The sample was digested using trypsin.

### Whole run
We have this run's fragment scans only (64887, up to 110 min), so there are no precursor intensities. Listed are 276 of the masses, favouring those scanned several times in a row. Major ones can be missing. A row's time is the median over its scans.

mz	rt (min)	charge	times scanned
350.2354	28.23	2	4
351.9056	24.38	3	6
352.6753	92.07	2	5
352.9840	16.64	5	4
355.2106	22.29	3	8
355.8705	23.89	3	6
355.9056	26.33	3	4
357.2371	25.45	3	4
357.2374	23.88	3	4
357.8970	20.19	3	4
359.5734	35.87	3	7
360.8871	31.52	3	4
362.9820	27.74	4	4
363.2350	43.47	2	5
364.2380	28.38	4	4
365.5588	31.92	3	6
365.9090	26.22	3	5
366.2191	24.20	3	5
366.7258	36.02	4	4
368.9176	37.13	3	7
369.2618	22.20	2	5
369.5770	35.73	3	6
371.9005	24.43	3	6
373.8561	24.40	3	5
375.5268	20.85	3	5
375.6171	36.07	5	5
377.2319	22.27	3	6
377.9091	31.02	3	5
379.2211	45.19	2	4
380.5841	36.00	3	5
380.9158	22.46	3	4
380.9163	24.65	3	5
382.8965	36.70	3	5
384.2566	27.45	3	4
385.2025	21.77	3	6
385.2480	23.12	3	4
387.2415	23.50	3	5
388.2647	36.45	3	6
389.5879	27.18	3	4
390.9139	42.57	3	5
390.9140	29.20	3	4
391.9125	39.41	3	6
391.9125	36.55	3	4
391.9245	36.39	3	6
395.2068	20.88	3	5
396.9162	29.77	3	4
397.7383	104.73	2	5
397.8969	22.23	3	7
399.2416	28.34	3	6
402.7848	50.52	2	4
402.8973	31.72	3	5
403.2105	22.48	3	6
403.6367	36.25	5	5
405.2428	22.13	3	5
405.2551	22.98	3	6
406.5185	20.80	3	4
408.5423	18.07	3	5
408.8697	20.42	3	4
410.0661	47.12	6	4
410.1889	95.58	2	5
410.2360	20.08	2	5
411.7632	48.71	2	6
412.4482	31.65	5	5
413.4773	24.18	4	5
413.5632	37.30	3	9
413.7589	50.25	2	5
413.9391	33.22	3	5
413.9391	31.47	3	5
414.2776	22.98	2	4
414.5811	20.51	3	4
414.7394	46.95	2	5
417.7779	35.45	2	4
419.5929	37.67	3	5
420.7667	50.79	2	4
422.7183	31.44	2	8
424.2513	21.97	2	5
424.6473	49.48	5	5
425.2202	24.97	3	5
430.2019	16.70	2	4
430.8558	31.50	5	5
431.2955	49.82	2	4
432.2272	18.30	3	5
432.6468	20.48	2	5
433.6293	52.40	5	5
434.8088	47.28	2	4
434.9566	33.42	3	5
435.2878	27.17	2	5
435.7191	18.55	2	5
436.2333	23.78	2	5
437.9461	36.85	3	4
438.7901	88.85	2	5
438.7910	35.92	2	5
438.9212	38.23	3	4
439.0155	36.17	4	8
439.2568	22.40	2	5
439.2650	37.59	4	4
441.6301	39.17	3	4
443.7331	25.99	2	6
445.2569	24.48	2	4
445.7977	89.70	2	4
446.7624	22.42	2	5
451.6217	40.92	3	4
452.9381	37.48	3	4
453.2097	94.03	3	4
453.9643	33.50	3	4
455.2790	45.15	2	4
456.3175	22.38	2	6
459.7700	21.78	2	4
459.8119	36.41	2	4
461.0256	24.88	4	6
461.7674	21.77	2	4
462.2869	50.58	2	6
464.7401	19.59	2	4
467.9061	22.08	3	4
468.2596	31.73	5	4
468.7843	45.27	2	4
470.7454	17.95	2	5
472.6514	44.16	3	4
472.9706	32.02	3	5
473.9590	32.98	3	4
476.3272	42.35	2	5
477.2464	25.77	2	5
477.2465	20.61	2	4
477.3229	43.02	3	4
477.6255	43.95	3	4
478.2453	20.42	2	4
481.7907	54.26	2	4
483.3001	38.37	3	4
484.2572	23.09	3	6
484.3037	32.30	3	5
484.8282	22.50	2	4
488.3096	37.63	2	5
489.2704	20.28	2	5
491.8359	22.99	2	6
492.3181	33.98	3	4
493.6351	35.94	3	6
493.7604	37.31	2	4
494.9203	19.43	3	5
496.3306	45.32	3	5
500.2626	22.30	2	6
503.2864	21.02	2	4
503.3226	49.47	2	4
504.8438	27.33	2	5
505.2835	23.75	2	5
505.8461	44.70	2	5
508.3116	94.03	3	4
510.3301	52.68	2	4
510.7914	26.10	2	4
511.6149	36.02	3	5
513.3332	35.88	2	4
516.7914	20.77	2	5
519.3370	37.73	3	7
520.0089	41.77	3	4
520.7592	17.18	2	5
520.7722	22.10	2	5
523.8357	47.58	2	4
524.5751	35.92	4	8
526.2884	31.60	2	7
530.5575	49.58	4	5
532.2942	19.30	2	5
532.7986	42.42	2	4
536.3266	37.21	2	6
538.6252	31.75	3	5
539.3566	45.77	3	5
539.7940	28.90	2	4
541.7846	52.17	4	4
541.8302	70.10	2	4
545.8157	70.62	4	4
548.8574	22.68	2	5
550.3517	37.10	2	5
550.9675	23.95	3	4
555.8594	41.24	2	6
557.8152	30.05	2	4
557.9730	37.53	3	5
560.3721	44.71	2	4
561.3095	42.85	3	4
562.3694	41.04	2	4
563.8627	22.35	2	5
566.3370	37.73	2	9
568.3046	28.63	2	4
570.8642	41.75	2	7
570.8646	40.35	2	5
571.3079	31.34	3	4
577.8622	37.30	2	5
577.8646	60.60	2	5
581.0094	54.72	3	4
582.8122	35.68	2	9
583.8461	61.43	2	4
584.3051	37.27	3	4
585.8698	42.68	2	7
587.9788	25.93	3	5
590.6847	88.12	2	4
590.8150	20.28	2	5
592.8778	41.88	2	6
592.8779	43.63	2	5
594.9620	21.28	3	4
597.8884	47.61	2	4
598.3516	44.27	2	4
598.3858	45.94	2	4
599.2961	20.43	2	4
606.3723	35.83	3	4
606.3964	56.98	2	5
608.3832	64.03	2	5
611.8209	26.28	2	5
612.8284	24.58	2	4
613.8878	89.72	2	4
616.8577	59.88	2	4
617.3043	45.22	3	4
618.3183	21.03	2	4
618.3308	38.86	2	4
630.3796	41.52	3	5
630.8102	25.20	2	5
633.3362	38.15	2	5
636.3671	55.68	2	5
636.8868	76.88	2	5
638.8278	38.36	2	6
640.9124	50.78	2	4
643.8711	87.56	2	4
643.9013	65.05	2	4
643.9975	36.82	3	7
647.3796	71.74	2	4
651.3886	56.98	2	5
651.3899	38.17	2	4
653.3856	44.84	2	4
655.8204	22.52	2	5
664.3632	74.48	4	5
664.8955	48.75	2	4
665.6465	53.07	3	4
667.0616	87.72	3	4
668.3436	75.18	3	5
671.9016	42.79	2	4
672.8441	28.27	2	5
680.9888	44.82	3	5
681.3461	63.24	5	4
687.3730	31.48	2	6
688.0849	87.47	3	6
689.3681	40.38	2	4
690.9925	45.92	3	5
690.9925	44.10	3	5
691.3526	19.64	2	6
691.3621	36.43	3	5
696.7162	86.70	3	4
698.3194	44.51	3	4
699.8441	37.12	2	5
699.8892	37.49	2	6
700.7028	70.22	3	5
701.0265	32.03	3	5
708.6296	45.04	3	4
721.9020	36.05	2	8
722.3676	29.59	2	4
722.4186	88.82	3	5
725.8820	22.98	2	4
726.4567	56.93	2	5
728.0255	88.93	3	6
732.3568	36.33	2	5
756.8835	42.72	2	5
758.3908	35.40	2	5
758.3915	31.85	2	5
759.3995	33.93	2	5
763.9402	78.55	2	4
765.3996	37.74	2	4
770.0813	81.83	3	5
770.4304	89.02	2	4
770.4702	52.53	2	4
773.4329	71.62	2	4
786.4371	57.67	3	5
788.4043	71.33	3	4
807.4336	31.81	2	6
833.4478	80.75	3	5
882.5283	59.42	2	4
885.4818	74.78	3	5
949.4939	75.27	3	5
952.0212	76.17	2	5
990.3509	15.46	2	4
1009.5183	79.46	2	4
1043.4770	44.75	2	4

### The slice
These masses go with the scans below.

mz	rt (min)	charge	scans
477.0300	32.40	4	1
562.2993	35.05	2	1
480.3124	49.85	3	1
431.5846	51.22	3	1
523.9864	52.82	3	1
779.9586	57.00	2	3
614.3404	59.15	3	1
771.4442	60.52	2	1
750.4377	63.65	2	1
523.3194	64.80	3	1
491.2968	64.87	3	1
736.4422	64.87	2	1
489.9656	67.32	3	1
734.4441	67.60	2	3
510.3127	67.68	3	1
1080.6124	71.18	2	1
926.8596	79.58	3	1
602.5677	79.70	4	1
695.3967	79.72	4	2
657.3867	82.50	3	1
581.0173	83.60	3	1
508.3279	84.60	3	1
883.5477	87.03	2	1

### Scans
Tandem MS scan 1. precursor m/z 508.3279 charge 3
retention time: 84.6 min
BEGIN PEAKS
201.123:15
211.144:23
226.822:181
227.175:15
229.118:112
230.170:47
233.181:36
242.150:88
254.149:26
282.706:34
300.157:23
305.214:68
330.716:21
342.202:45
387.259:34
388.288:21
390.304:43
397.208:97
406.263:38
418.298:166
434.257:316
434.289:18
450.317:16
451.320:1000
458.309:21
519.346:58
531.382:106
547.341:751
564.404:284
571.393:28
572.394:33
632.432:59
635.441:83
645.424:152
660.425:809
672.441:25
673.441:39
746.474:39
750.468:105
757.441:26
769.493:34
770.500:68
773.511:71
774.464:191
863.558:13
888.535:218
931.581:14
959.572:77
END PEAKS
Assignments:
451.32 y1
660.43 b3
547.34 b2
434.26 b1
564.40 y2
888.54 b5
229.12 internal LD
750.47 y4
635.44 y3
959.57 b6
773.51 b4
305.21 whole tag
632.43 a3
519.35 a2
342.20 internal LLD
406.26 a1
282.71 y2^2+
300.16 internal LDA
434.29 y1-NH3
201.12 internal LD-CO
227.18 internal LL
931.58 a6
863.56 y5
Match: (tmtpro)-ELLLDAIK(tmtpro)
Reliability: 99%

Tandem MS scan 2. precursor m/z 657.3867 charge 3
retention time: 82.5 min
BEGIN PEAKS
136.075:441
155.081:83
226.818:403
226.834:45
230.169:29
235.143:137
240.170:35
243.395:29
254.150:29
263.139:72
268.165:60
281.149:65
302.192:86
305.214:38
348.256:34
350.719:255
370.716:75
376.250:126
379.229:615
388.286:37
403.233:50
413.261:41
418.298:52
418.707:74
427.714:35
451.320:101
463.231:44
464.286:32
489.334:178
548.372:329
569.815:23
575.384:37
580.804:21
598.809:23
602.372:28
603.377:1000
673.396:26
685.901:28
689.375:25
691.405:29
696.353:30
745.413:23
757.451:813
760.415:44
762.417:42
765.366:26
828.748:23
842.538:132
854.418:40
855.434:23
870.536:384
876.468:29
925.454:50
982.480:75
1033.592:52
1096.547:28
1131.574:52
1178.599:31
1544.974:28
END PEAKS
Assignments:
548.37 y2
451.32 y1
982.48 b7
925.45 b6
854.42 b5
305.21 whole tag
1178.60 b9-H2O
696.35 b3
765.37 b4-H2O
Match: (tmtpro)-N(deam)FESAAGLTIIPK(tmtpro)
Reliability: 75%

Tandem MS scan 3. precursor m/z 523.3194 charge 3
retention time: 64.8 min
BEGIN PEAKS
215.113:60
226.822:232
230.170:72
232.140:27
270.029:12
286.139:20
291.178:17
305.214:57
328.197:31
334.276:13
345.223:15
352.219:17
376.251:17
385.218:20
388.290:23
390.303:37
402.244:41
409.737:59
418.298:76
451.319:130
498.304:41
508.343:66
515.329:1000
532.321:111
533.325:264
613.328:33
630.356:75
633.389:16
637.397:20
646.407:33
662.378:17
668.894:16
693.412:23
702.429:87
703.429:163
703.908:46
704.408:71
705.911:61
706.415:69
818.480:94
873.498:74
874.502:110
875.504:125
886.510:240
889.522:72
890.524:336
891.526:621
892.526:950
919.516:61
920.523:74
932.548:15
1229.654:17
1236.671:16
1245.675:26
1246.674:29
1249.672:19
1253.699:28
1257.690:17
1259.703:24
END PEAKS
Assignments:
451.32 y1
418.30 b1
409.74 b4^2+
305.21 whole tag
390.30 a1
637.40 y2
352.22 b3^2+
Match: (tmtpro)-LREDLWK(tmtpro)
Reliability: 90%

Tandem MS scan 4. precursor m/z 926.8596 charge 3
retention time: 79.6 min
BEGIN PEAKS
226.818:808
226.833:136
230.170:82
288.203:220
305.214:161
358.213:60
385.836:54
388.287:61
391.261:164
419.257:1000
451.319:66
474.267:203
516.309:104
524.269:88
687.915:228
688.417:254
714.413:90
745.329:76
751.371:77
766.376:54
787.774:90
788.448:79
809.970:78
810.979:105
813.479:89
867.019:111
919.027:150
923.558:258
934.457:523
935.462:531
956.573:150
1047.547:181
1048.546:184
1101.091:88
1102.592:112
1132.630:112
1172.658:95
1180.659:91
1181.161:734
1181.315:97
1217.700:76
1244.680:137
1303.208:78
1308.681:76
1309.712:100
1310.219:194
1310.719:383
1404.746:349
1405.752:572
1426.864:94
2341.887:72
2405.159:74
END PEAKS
Assignments:
419.26 b1
1405.75 y12 isotope
935.46 y8 isotope
934.46 y8
1404.75 y12
688.42 b7^2+ isotope
687.92 b7^2+
288.20 y2
474.27 y4
1048.55 y9 isotope
1047.55 y9
391.26 a1
305.21 whole tag
919.03 y13^2+
956.57 internal PPTVEK(tmtpro)
516.31 b2
1172.66 b16-H2O^2+
1180.66 y18^2+
714.41 b4
813.48 b5
524.27 y9^2+
809.97 b9^2+
358.21 internal PFI
766.38 y6
Match: (tmtpro)-NPPTVEK(tmtpro)PFIIPAYEGEIR
Reliability: 99%

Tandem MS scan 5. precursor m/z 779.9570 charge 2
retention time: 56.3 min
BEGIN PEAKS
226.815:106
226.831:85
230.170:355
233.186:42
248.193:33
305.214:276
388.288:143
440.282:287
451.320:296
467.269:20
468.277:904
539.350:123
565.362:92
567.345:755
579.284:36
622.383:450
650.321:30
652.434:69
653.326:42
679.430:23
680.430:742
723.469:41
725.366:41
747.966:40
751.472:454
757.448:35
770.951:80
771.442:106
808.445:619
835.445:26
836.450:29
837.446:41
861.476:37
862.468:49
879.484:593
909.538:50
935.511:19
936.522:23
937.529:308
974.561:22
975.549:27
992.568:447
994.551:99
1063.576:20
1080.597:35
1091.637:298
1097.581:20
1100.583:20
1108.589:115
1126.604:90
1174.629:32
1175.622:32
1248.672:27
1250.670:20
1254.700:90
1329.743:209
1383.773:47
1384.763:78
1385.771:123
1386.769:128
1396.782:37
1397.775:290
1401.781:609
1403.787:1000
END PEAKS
Assignments:
468.28 b1
567.35 b2
680.43 b3
808.45 y5
879.48 y6
751.47 b4
622.38 y3
992.57 y7
937.53 b6
1091.64 y8
451.32 y1
440.28 a1
305.21 whole tag
539.35 a2
1108.59 b8
771.44 parent-NH3^2+
994.55 b7
565.36 y2
770.95 parent-H2O^2+
652.43 a3
909.54 a6
723.47 a4
861.48 y6-H2O
1080.60 a8
975.55 y7-NH3
974.56 y7-H2O
Match: (tmtpro)-YVLAGEGNK(tmtpro)
Reliability: 99%

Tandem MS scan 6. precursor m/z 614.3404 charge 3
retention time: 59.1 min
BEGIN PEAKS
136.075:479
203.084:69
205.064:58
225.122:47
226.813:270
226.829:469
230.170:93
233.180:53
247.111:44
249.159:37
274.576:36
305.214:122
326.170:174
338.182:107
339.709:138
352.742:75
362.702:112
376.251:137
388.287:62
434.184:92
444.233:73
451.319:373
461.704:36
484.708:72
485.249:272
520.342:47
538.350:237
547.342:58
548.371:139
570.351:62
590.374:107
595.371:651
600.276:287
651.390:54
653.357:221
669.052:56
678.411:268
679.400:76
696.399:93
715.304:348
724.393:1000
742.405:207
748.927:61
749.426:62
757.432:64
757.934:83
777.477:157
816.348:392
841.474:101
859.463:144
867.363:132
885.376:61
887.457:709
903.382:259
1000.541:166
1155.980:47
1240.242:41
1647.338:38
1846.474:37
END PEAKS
Assignments:
724.39 b5
887.46 b6
595.37 y3
136.08 imm. Y
451.32 y1
678.41 y4-CH4SO
538.35 y2
653.36 b4
742.41 y4
1000.54 b7
777.48 y5-CH4SO
859.46 a6
376.25 b1
305.21 whole tag
362.70 y4-H2O^2+
841.47 y5
696.40 a5
205.06 internal M(ox)G
520.34 y2-H2O
247.11 internal VM(ox)
Match: (tmtpro)-AYGGAYIVM(ox)GSK(tmtpro)
Reliability: 99%

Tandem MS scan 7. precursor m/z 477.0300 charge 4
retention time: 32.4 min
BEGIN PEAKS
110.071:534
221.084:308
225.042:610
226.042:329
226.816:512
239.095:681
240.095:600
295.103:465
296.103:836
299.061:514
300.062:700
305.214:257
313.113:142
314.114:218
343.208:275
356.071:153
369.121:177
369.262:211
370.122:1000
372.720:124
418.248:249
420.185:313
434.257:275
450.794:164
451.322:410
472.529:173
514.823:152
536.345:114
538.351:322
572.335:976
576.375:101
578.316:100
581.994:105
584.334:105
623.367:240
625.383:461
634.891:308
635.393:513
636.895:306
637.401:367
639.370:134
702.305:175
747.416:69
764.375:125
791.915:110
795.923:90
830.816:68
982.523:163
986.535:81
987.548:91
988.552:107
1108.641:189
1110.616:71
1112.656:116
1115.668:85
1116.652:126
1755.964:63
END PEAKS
Assignments:
572.34 b4^2+
110.07 imm. H
625.38 y3
451.32 y1
538.35 y2
305.21 whole tag
369.26 b1^2+
472.53 parent-H2O^4+
450.79 b2^2+
514.82 b3^2+
372.72 y4-H2O^2+
Match: (tmtpro)-K(tmtpro)YQDHSSK(tmtpro)
Reliability: 99%

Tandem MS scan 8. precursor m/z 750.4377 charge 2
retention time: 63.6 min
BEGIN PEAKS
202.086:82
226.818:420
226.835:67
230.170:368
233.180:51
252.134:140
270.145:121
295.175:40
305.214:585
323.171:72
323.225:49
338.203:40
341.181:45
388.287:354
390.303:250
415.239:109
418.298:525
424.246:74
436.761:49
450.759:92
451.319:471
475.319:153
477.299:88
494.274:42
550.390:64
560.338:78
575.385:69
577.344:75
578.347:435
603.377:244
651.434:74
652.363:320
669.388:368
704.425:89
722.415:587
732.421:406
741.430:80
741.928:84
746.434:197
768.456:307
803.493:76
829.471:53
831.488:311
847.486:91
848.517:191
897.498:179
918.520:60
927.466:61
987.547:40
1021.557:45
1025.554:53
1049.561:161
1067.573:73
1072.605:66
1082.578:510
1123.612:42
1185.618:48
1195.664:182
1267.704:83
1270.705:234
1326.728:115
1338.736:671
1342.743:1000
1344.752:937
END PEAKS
Assignments:
305.21 whole tag
418.30 b1
1082.58 y6
451.32 y1
732.42 b4
669.39 y2
652.36 y2-NH3
831.49 b5
768.46 y3
390.30 a1
603.38 b3
897.50 y4
1049.56 b6
475.32 b2
704.43 a4
741.93 parent-NH3^2+
741.43 parent-H2O^2+
803.49 a5
575.39 a3
1025.55 y5
1021.56 a6
Match: (tmtpro)-LGQEVW(diox)K(tmtpro)
Reliability: 90%

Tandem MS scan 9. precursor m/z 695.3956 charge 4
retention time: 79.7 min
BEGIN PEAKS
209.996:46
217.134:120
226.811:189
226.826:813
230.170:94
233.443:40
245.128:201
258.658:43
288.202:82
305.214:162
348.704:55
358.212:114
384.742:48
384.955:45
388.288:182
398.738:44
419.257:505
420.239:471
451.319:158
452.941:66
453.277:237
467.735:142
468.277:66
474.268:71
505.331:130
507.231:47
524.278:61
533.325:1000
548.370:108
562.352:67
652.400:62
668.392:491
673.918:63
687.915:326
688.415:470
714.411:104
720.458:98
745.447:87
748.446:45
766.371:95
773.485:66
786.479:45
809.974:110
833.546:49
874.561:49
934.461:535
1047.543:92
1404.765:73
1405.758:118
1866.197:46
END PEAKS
Same neutral mass as scan 4, in a different charge state and at about the same time. Shared peaks include scan 4's b9^2+, y2, y4, y6, y8, y9, y9^2+ and y12.
Assignments:
934.46 y8
419.26 b1
688.42 b7^2+ isotope
687.92 b7^2+
305.21 whole tag
467.74 y8^2+
1405.76 y12 isotope
358.21 internal PFI
809.97 b9^2+
714.41 b4
766.37 y6
1047.54 y9
288.20 y2
1404.77 y12
474.27 y4
524.28 y9^2+
Match: (tmtpro)-NPPTVEK(tmtpro)PFIIPAYEGEIR
Reliability: 99%

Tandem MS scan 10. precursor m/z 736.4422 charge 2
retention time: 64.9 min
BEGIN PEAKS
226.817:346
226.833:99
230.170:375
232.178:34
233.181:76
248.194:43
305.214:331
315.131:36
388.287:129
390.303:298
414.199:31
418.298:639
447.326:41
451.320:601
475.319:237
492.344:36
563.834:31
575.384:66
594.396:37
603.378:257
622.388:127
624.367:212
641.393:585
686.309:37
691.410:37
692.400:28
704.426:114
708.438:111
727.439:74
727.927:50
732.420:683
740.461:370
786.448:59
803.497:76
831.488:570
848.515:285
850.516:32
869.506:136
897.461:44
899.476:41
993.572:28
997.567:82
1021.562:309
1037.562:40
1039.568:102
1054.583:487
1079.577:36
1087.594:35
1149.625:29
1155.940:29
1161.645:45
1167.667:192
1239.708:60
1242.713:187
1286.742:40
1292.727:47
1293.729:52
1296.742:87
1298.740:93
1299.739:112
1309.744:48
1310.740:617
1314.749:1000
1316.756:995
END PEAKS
Relative to scan 8, this peptide measures about 27.99 Da lighter. The peaks in common include scan 8's b1, b2, b3, b4, b5 and y1. Shifted by that mass: that scan's b6 to 1021.56, y2 to 641.39, y3 to 740.46, y4 to 869.51, y5 to 997.57.
Assignments:
732.42 b4
418.30 b1
451.32 y1
641.39 y2
831.49 b5
1054.58 y6
740.46 y3
305.21 whole tag
1021.56 b6
390.30 a1
603.38 b3
475.32 b2
624.37 y2-NH3
869.51 y4
704.43 a4
997.57 y5
803.50 a5
727.44 parent-H2O^2+
575.38 a3
727.93 parent-NH3^2+
447.33 a2
1037.56 y6-NH3
315.13 internal GQE
414.20 internal GQEV
993.57 a6
Match: (tmtpro)-LGQEVW(kyn)K(tmtpro)
Reliability: 90%

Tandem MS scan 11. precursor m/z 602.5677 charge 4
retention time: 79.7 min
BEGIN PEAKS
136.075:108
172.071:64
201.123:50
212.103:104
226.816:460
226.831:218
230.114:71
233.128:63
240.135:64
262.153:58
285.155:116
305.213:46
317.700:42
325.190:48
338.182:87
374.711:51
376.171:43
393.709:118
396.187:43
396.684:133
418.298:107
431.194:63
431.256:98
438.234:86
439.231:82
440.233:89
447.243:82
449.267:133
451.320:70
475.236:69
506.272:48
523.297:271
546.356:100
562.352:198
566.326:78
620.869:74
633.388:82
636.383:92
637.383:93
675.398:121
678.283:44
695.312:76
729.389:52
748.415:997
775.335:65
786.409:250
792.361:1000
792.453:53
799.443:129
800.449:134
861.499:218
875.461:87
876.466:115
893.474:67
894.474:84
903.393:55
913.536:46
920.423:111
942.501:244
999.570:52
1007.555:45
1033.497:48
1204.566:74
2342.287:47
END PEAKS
Assignments:
792.36 y6
748.42 b5
861.50 b6
562.35 b3
449.27 b2
396.68 y6^2+
285.16 internal GNL
920.42 y7
136.08 imm. Y
212.10 internal PN
431.26 b2-H2O
338.18 y2
633.39 b4
695.31 y5
1204.57 y10
230.11 internal TQ
775.34 y6-NH3
172.07 internal GN
903.39 y7-NH3
201.12 internal SL
1033.50 y8
305.21 whole tag
678.28 y5-NH3
Match: (tmtpro)-GSLADILTQGNLQPNNEYR
Reliability: 99%
Probably co-isolated: (tmtpro)-IQEMSIYIPPGPR (3+, m/z 602.34): y5 523.30, b2 546.36, y6 636.38, b3 675.40, y7 799.44, b5 893.47

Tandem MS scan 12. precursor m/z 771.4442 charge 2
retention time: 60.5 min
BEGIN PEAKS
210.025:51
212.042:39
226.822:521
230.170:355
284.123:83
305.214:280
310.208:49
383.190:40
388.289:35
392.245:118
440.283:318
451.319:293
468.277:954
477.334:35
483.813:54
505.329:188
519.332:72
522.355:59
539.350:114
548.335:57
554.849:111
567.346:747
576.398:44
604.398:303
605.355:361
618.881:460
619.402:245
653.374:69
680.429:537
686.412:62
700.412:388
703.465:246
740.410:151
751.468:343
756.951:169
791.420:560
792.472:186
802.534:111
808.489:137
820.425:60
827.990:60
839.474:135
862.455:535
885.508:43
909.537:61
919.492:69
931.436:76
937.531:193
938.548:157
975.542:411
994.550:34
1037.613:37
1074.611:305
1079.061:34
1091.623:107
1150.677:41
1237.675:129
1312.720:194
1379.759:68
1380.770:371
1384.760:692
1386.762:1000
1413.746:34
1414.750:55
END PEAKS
Against scan 5, the neutral mass is about 17.03 Da lighter. Recurring here: that scan's b1, b2, b3, b4, b6, b7 and y1. Moved by the same mass: scan 5's y2 to 548.34, y3 to 605.36, y5 to 791.42, y6 to 862.46, y7 to 975.54.
Assignments:
468.28 b1
567.35 b2
791.42 y5
680.43 b3
862.46 y6
975.54 y7
605.36 y3
751.47 b4
440.28 a1
1074.61 y8
451.32 y1
305.21 whole tag
937.53 b6
808.49 b5
539.35 a2
909.54 a6
548.34 y2
994.55 b7
Match: (tmtpro)-YVLAGEGN(-nh3)K(tmtpro)
Reliability: 90%

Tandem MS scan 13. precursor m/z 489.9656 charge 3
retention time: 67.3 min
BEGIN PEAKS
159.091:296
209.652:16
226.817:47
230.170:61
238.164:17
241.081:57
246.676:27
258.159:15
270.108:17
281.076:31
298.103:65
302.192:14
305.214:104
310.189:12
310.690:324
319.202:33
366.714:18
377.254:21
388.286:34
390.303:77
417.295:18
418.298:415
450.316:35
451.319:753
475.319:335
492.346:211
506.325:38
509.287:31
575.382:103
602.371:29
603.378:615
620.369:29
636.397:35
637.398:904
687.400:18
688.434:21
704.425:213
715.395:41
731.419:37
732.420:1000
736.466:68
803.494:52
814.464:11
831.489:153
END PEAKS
Relative to scan 10, the neutral mass is about 3.99 Da lighter. Recurring here: that scan's b1, b2, b3, b4, b5 and y1. Moved by the same mass: that scan's y2 to 637.40, y3 to 736.47.
Assignments:
732.42 b4
637.40 y2
451.32 y1
603.38 b3
418.30 b1
475.32 b2
310.69 y2-NH3^2+
159.09 imm. W
704.43 a4
831.49 b5
305.21 whole tag
575.38 a3
390.30 a1
736.47 y3
803.49 a5
715.40 b4-NH3
319.20 y2^2+
620.37 y2-NH3
814.46 b5-NH3
Match: (tmtpro)-LGQEVWK(tmtpro)
Reliability: 99%

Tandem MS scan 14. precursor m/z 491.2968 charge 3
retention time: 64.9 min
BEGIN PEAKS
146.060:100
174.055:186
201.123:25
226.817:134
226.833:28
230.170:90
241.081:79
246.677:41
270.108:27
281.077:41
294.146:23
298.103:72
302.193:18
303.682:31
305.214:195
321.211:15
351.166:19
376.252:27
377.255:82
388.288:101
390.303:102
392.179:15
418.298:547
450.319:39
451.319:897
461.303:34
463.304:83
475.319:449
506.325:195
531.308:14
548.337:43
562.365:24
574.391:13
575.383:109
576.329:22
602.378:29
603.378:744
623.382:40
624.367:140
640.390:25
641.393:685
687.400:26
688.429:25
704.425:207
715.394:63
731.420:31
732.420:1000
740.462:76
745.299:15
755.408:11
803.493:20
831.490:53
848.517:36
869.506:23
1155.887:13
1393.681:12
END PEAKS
The same neutral mass as scan 10, at another charge and at about the same time. Shared peaks include scan 10's b2, b3, b4, b5, y1, y2, y3 and y4.
Assignments:
732.42 b4
451.32 y1
603.38 b3
641.39 y2
418.30 b1
475.32 b2
704.43 a4
305.21 whole tag
624.37 y2-NH3
575.38 a3
390.30 a1
740.46 y3
715.39 b4-NH3
831.49 b5
623.38 y2-H2O
869.51 y4
803.49 a5
Match: (tmtpro)-LGQEVW(kyn)K(tmtpro)
Reliability: 90%

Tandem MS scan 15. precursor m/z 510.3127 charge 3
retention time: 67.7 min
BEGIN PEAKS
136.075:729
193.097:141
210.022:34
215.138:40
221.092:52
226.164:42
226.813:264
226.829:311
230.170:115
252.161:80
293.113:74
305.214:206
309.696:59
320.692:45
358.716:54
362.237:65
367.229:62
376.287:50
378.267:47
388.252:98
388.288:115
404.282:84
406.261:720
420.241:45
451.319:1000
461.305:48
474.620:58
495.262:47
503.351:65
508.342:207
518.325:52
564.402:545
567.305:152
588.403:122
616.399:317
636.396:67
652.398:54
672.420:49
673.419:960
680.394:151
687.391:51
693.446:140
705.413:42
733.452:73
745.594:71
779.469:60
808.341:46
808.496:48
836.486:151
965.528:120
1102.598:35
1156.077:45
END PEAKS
Assignments:
451.32 y1
673.42 b4
136.08 imm. Y
406.26 b1
564.40 y2
616.40 b3
305.21 whole tag
836.49 b5
193.10 internal GY-CO
693.45 y3
588.40 a3
965.53 b6
293.11 internal YE
221.09 internal GY
378.27 a1
420.24 y4-NH3^2+
226.16 y1^2+
Match: (tmtpro)-TPLGYELK(tmtpro)
Reliability: 99%

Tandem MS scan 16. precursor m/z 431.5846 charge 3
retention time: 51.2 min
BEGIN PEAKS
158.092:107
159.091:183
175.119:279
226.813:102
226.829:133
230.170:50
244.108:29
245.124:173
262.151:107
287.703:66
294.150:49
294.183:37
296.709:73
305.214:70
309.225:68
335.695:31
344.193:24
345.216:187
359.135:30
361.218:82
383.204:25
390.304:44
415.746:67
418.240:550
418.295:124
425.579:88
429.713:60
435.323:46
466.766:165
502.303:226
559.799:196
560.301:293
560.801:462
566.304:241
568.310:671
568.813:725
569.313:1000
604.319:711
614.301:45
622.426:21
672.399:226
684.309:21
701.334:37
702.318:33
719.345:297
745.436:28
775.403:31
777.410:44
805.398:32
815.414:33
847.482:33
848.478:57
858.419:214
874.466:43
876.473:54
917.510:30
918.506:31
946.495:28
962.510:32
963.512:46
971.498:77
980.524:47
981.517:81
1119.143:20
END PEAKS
Assignments:
604.32 y5
418.24 y4
719.35 y6
175.12 y1
672.40 b3-NH3
858.42 y7-NH3
345.22 b3^2+
159.09 imm. W
245.12 y2-NH3
466.77 b5^2+
418.30 b1
262.15 y2
158.09 y1-NH3
425.58 parent-H2O^3+
361.22 y3
305.21 whole tag
287.70 b2^2+
429.71 y7-NH3^2+
294.15 y5-NH3^2+
390.30 a1
701.33 y6-H2O
702.32 y6-NH3
359.14 internal DWG
244.11 internal WG
344.19 y3-NH3
Match: (tmtpro)-LRDWGVSR
Reliability: 99%

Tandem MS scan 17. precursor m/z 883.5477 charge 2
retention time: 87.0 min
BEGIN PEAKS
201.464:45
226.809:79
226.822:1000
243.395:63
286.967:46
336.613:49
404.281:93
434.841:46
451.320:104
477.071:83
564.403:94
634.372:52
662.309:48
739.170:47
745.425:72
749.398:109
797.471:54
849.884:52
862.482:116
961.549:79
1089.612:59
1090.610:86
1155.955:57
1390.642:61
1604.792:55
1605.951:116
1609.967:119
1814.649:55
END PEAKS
Assignments:
862.48 b5
749.40 b4
451.32 y1
564.40 y2
404.28 b1
961.55 b6
1089.61 b7
634.37 b3
Match: (tmtpro)-VTEDLVQILK(tmtpro)
Reliability: 99%

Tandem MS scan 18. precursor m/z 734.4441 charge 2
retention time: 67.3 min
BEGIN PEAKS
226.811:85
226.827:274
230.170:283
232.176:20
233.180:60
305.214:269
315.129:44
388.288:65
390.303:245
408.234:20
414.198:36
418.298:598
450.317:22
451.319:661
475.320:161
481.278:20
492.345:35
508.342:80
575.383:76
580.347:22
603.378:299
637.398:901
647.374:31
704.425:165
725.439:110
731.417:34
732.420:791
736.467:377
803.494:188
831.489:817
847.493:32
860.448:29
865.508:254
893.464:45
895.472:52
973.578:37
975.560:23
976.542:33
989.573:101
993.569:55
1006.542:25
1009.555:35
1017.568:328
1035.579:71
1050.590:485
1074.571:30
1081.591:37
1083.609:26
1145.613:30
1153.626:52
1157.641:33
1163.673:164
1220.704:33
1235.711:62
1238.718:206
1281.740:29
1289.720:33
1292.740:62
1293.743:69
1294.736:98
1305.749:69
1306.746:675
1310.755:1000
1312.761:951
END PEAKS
The same neutral mass as scan 13, at another charge and at about the same time. Shared peaks include scan 13's b1, b2, b3, b4, b5, y1, y2 and y3.
Assignments:
637.40 y2
831.49 b5
732.42 b4
451.32 y1
418.30 b1
1050.59 y6
736.47 y3
1017.57 b6
603.38 b3
305.21 whole tag
865.51 y4
390.30 a1
803.49 a5
704.43 a4
475.32 b2
725.44 parent-H2O^2+
989.57 a6
575.38 a3
993.57 y5
315.13 internal GQE
414.20 internal GQEV
976.54 y5-NH3
847.49 y4-H2O
975.56 y5-H2O
Match: (tmtpro)-LGQEVWK(tmtpro)
Reliability: 99%

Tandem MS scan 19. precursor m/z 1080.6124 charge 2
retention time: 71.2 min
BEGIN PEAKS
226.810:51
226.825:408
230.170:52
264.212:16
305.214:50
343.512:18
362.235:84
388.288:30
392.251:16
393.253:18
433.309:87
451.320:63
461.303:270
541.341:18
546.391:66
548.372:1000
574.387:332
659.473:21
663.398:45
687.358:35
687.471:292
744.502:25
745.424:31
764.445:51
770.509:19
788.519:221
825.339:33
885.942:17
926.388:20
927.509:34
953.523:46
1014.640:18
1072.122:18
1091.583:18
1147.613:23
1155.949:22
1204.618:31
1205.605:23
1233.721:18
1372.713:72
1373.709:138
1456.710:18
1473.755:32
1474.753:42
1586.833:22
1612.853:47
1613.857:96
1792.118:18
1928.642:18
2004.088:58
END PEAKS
Assignments:
548.37 y2
574.39 b3
687.47 b4
461.30 b2
788.52 b5
433.31 a2
362.24 b1
1372.71 y10
546.39 a3
451.32 y1
764.45 y4
305.21 whole tag
1612.85 b13
663.40 y3
1474.75 y11 isotope
927.51 y5
1473.76 y11
1204.62 y8
1586.83 y12
659.47 a4
770.51 b5-H2O
1233.72 b10
Match: (tmtpro)-GVIITPAGGYYTDPK(tmtpro)
Reliability: 99%

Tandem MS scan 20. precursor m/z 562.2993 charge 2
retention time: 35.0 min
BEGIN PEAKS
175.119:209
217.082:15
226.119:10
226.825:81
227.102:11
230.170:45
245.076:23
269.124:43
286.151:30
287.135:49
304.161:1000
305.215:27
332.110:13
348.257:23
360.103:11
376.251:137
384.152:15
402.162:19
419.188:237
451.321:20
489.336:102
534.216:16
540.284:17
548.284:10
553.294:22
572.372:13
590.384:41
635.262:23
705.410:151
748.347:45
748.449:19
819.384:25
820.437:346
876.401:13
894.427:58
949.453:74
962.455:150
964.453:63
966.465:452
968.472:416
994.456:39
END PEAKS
Assignments:
304.16 y2
820.44 b5
419.19 y3
175.12 y1
705.41 b4
376.25 b1
489.34 b2
287.14 y2-NH3
748.35 y6
590.38 b3
286.15 y2-H2O
305.22 whole tag
348.26 a1
245.08 internal DE
635.26 y5
553.29 parent-H2O^2+
402.16 y3-NH3
534.22 y4
217.08 internal TD
572.37 b3-H2O
332.11 internal TDD
360.10 internal DDE
Match: (tmtpro)-ALTDDER
Reliability: 99%

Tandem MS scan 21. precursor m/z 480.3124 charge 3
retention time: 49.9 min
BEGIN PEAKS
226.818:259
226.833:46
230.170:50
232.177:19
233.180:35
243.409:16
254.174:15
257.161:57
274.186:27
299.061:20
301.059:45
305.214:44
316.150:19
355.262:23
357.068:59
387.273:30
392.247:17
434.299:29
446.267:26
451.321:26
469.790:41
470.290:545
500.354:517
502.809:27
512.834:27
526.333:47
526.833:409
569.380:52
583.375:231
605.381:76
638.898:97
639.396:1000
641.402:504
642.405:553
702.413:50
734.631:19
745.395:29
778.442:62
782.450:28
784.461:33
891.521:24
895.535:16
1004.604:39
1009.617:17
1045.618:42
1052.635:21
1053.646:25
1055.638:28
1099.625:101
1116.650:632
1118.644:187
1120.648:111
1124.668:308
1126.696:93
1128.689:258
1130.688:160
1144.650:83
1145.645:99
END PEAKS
Assignments:
470.29 b3^2+
500.35 y4
526.83 b4^2+
583.38 b5^2+
257.16 y2-NH3
702.41 y6
305.21 whole tag
387.27 y3
274.19 y2
316.15 internal SDL
Match: (tmtpro)-K(tmtpro)SDLIVR
Reliability: 45%
Other contenders: (tmtpro)-K(tmtpro)SDLLVR (45%)

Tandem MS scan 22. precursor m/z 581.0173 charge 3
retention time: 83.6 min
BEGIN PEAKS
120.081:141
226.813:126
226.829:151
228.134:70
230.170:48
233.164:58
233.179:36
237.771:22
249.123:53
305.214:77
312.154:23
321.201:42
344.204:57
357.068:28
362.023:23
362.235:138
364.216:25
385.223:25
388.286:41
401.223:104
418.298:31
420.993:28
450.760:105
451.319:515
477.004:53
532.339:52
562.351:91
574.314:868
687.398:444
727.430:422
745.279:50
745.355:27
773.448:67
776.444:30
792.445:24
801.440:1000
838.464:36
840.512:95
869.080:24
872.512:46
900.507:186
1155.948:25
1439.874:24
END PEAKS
Assignments:
801.44 b5
574.31 b3
451.32 y1
687.40 b4
727.43 y3
900.51 b6
120.08 imm. F
362.24 b1
840.51 y4
562.35 y2-H2O
305.21 whole tag
228.13 internal LN
773.45 a5
872.51 a6
364.22 y3^2+
Match: (tmtpro)-GPDLNVLFEK(tmtpro) isolated at M+1
Reliability: 90%

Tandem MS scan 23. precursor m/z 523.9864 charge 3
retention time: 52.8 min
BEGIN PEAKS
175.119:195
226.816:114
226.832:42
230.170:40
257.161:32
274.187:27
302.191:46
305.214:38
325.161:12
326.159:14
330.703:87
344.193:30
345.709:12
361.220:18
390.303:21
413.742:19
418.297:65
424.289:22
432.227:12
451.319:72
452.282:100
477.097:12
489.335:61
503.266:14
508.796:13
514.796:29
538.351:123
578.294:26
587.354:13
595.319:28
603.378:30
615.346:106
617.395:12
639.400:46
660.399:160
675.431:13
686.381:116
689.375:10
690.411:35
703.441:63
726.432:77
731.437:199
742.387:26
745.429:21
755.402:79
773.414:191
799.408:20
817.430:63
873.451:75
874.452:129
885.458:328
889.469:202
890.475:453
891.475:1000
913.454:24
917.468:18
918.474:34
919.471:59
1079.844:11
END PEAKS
Assignments:
731.44 b5
660.40 b4
538.35 y2
726.43 y4
451.32 y1
418.30 b1
703.44 a5
489.34 b2
639.40 y3
305.21 whole tag
603.38 b3
390.30 a1
Match: (tmtpro)-IANGAISTSK(tmtpro)
Reliability: 99%

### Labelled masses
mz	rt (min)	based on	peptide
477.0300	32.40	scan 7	(tmtpro)-K(tmtpro)YQDHSSK(tmtpro)
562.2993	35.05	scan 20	(tmtpro)-ALTDDER
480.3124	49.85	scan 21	(tmtpro)-K(tmtpro)SDLIVR (I or L uncertain)
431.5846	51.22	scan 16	(tmtpro)-LRDWGVSR
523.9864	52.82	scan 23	(tmtpro)-IANGAISTSK(tmtpro)
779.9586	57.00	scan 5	(tmtpro)-YVLAGEGNK(tmtpro)
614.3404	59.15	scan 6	(tmtpro)-AYGGAYIVM(ox)GSK(tmtpro)
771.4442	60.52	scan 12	(tmtpro)-YVLAGEGN(-nh3)K(tmtpro)
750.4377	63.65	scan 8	(tmtpro)-LGQEVW(diox)K(tmtpro)
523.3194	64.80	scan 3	(tmtpro)-LREDLWK(tmtpro)
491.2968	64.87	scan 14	(tmtpro)-LGQEVW(kyn)K(tmtpro)
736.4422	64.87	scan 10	(tmtpro)-LGQEVW(kyn)K(tmtpro)
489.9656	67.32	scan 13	(tmtpro)-LGQEVWK(tmtpro)
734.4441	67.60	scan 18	(tmtpro)-LGQEVWK(tmtpro)
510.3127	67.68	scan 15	(tmtpro)-TPLGYELK(tmtpro)
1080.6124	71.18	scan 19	(tmtpro)-GVIITPAGGYYTDPK(tmtpro)
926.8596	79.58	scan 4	(tmtpro)-NPPTVEK(tmtpro)PFIIPAYEGEIR
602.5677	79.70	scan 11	(tmtpro)-GSLADILTQGNLQPNNEYR
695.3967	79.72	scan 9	(tmtpro)-NPPTVEK(tmtpro)PFIIPAYEGEIR
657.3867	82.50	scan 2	(tmtpro)-N(deam)FESAAGLTIIPK(tmtpro) (uncertain)
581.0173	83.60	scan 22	(tmtpro)-GPDLNVLFEK(tmtpro) isolated at M+1
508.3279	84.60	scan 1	(tmtpro)-ELLLDAIK(tmtpro)
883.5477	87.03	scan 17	(tmtpro)-VTEDLVQILK(tmtpro)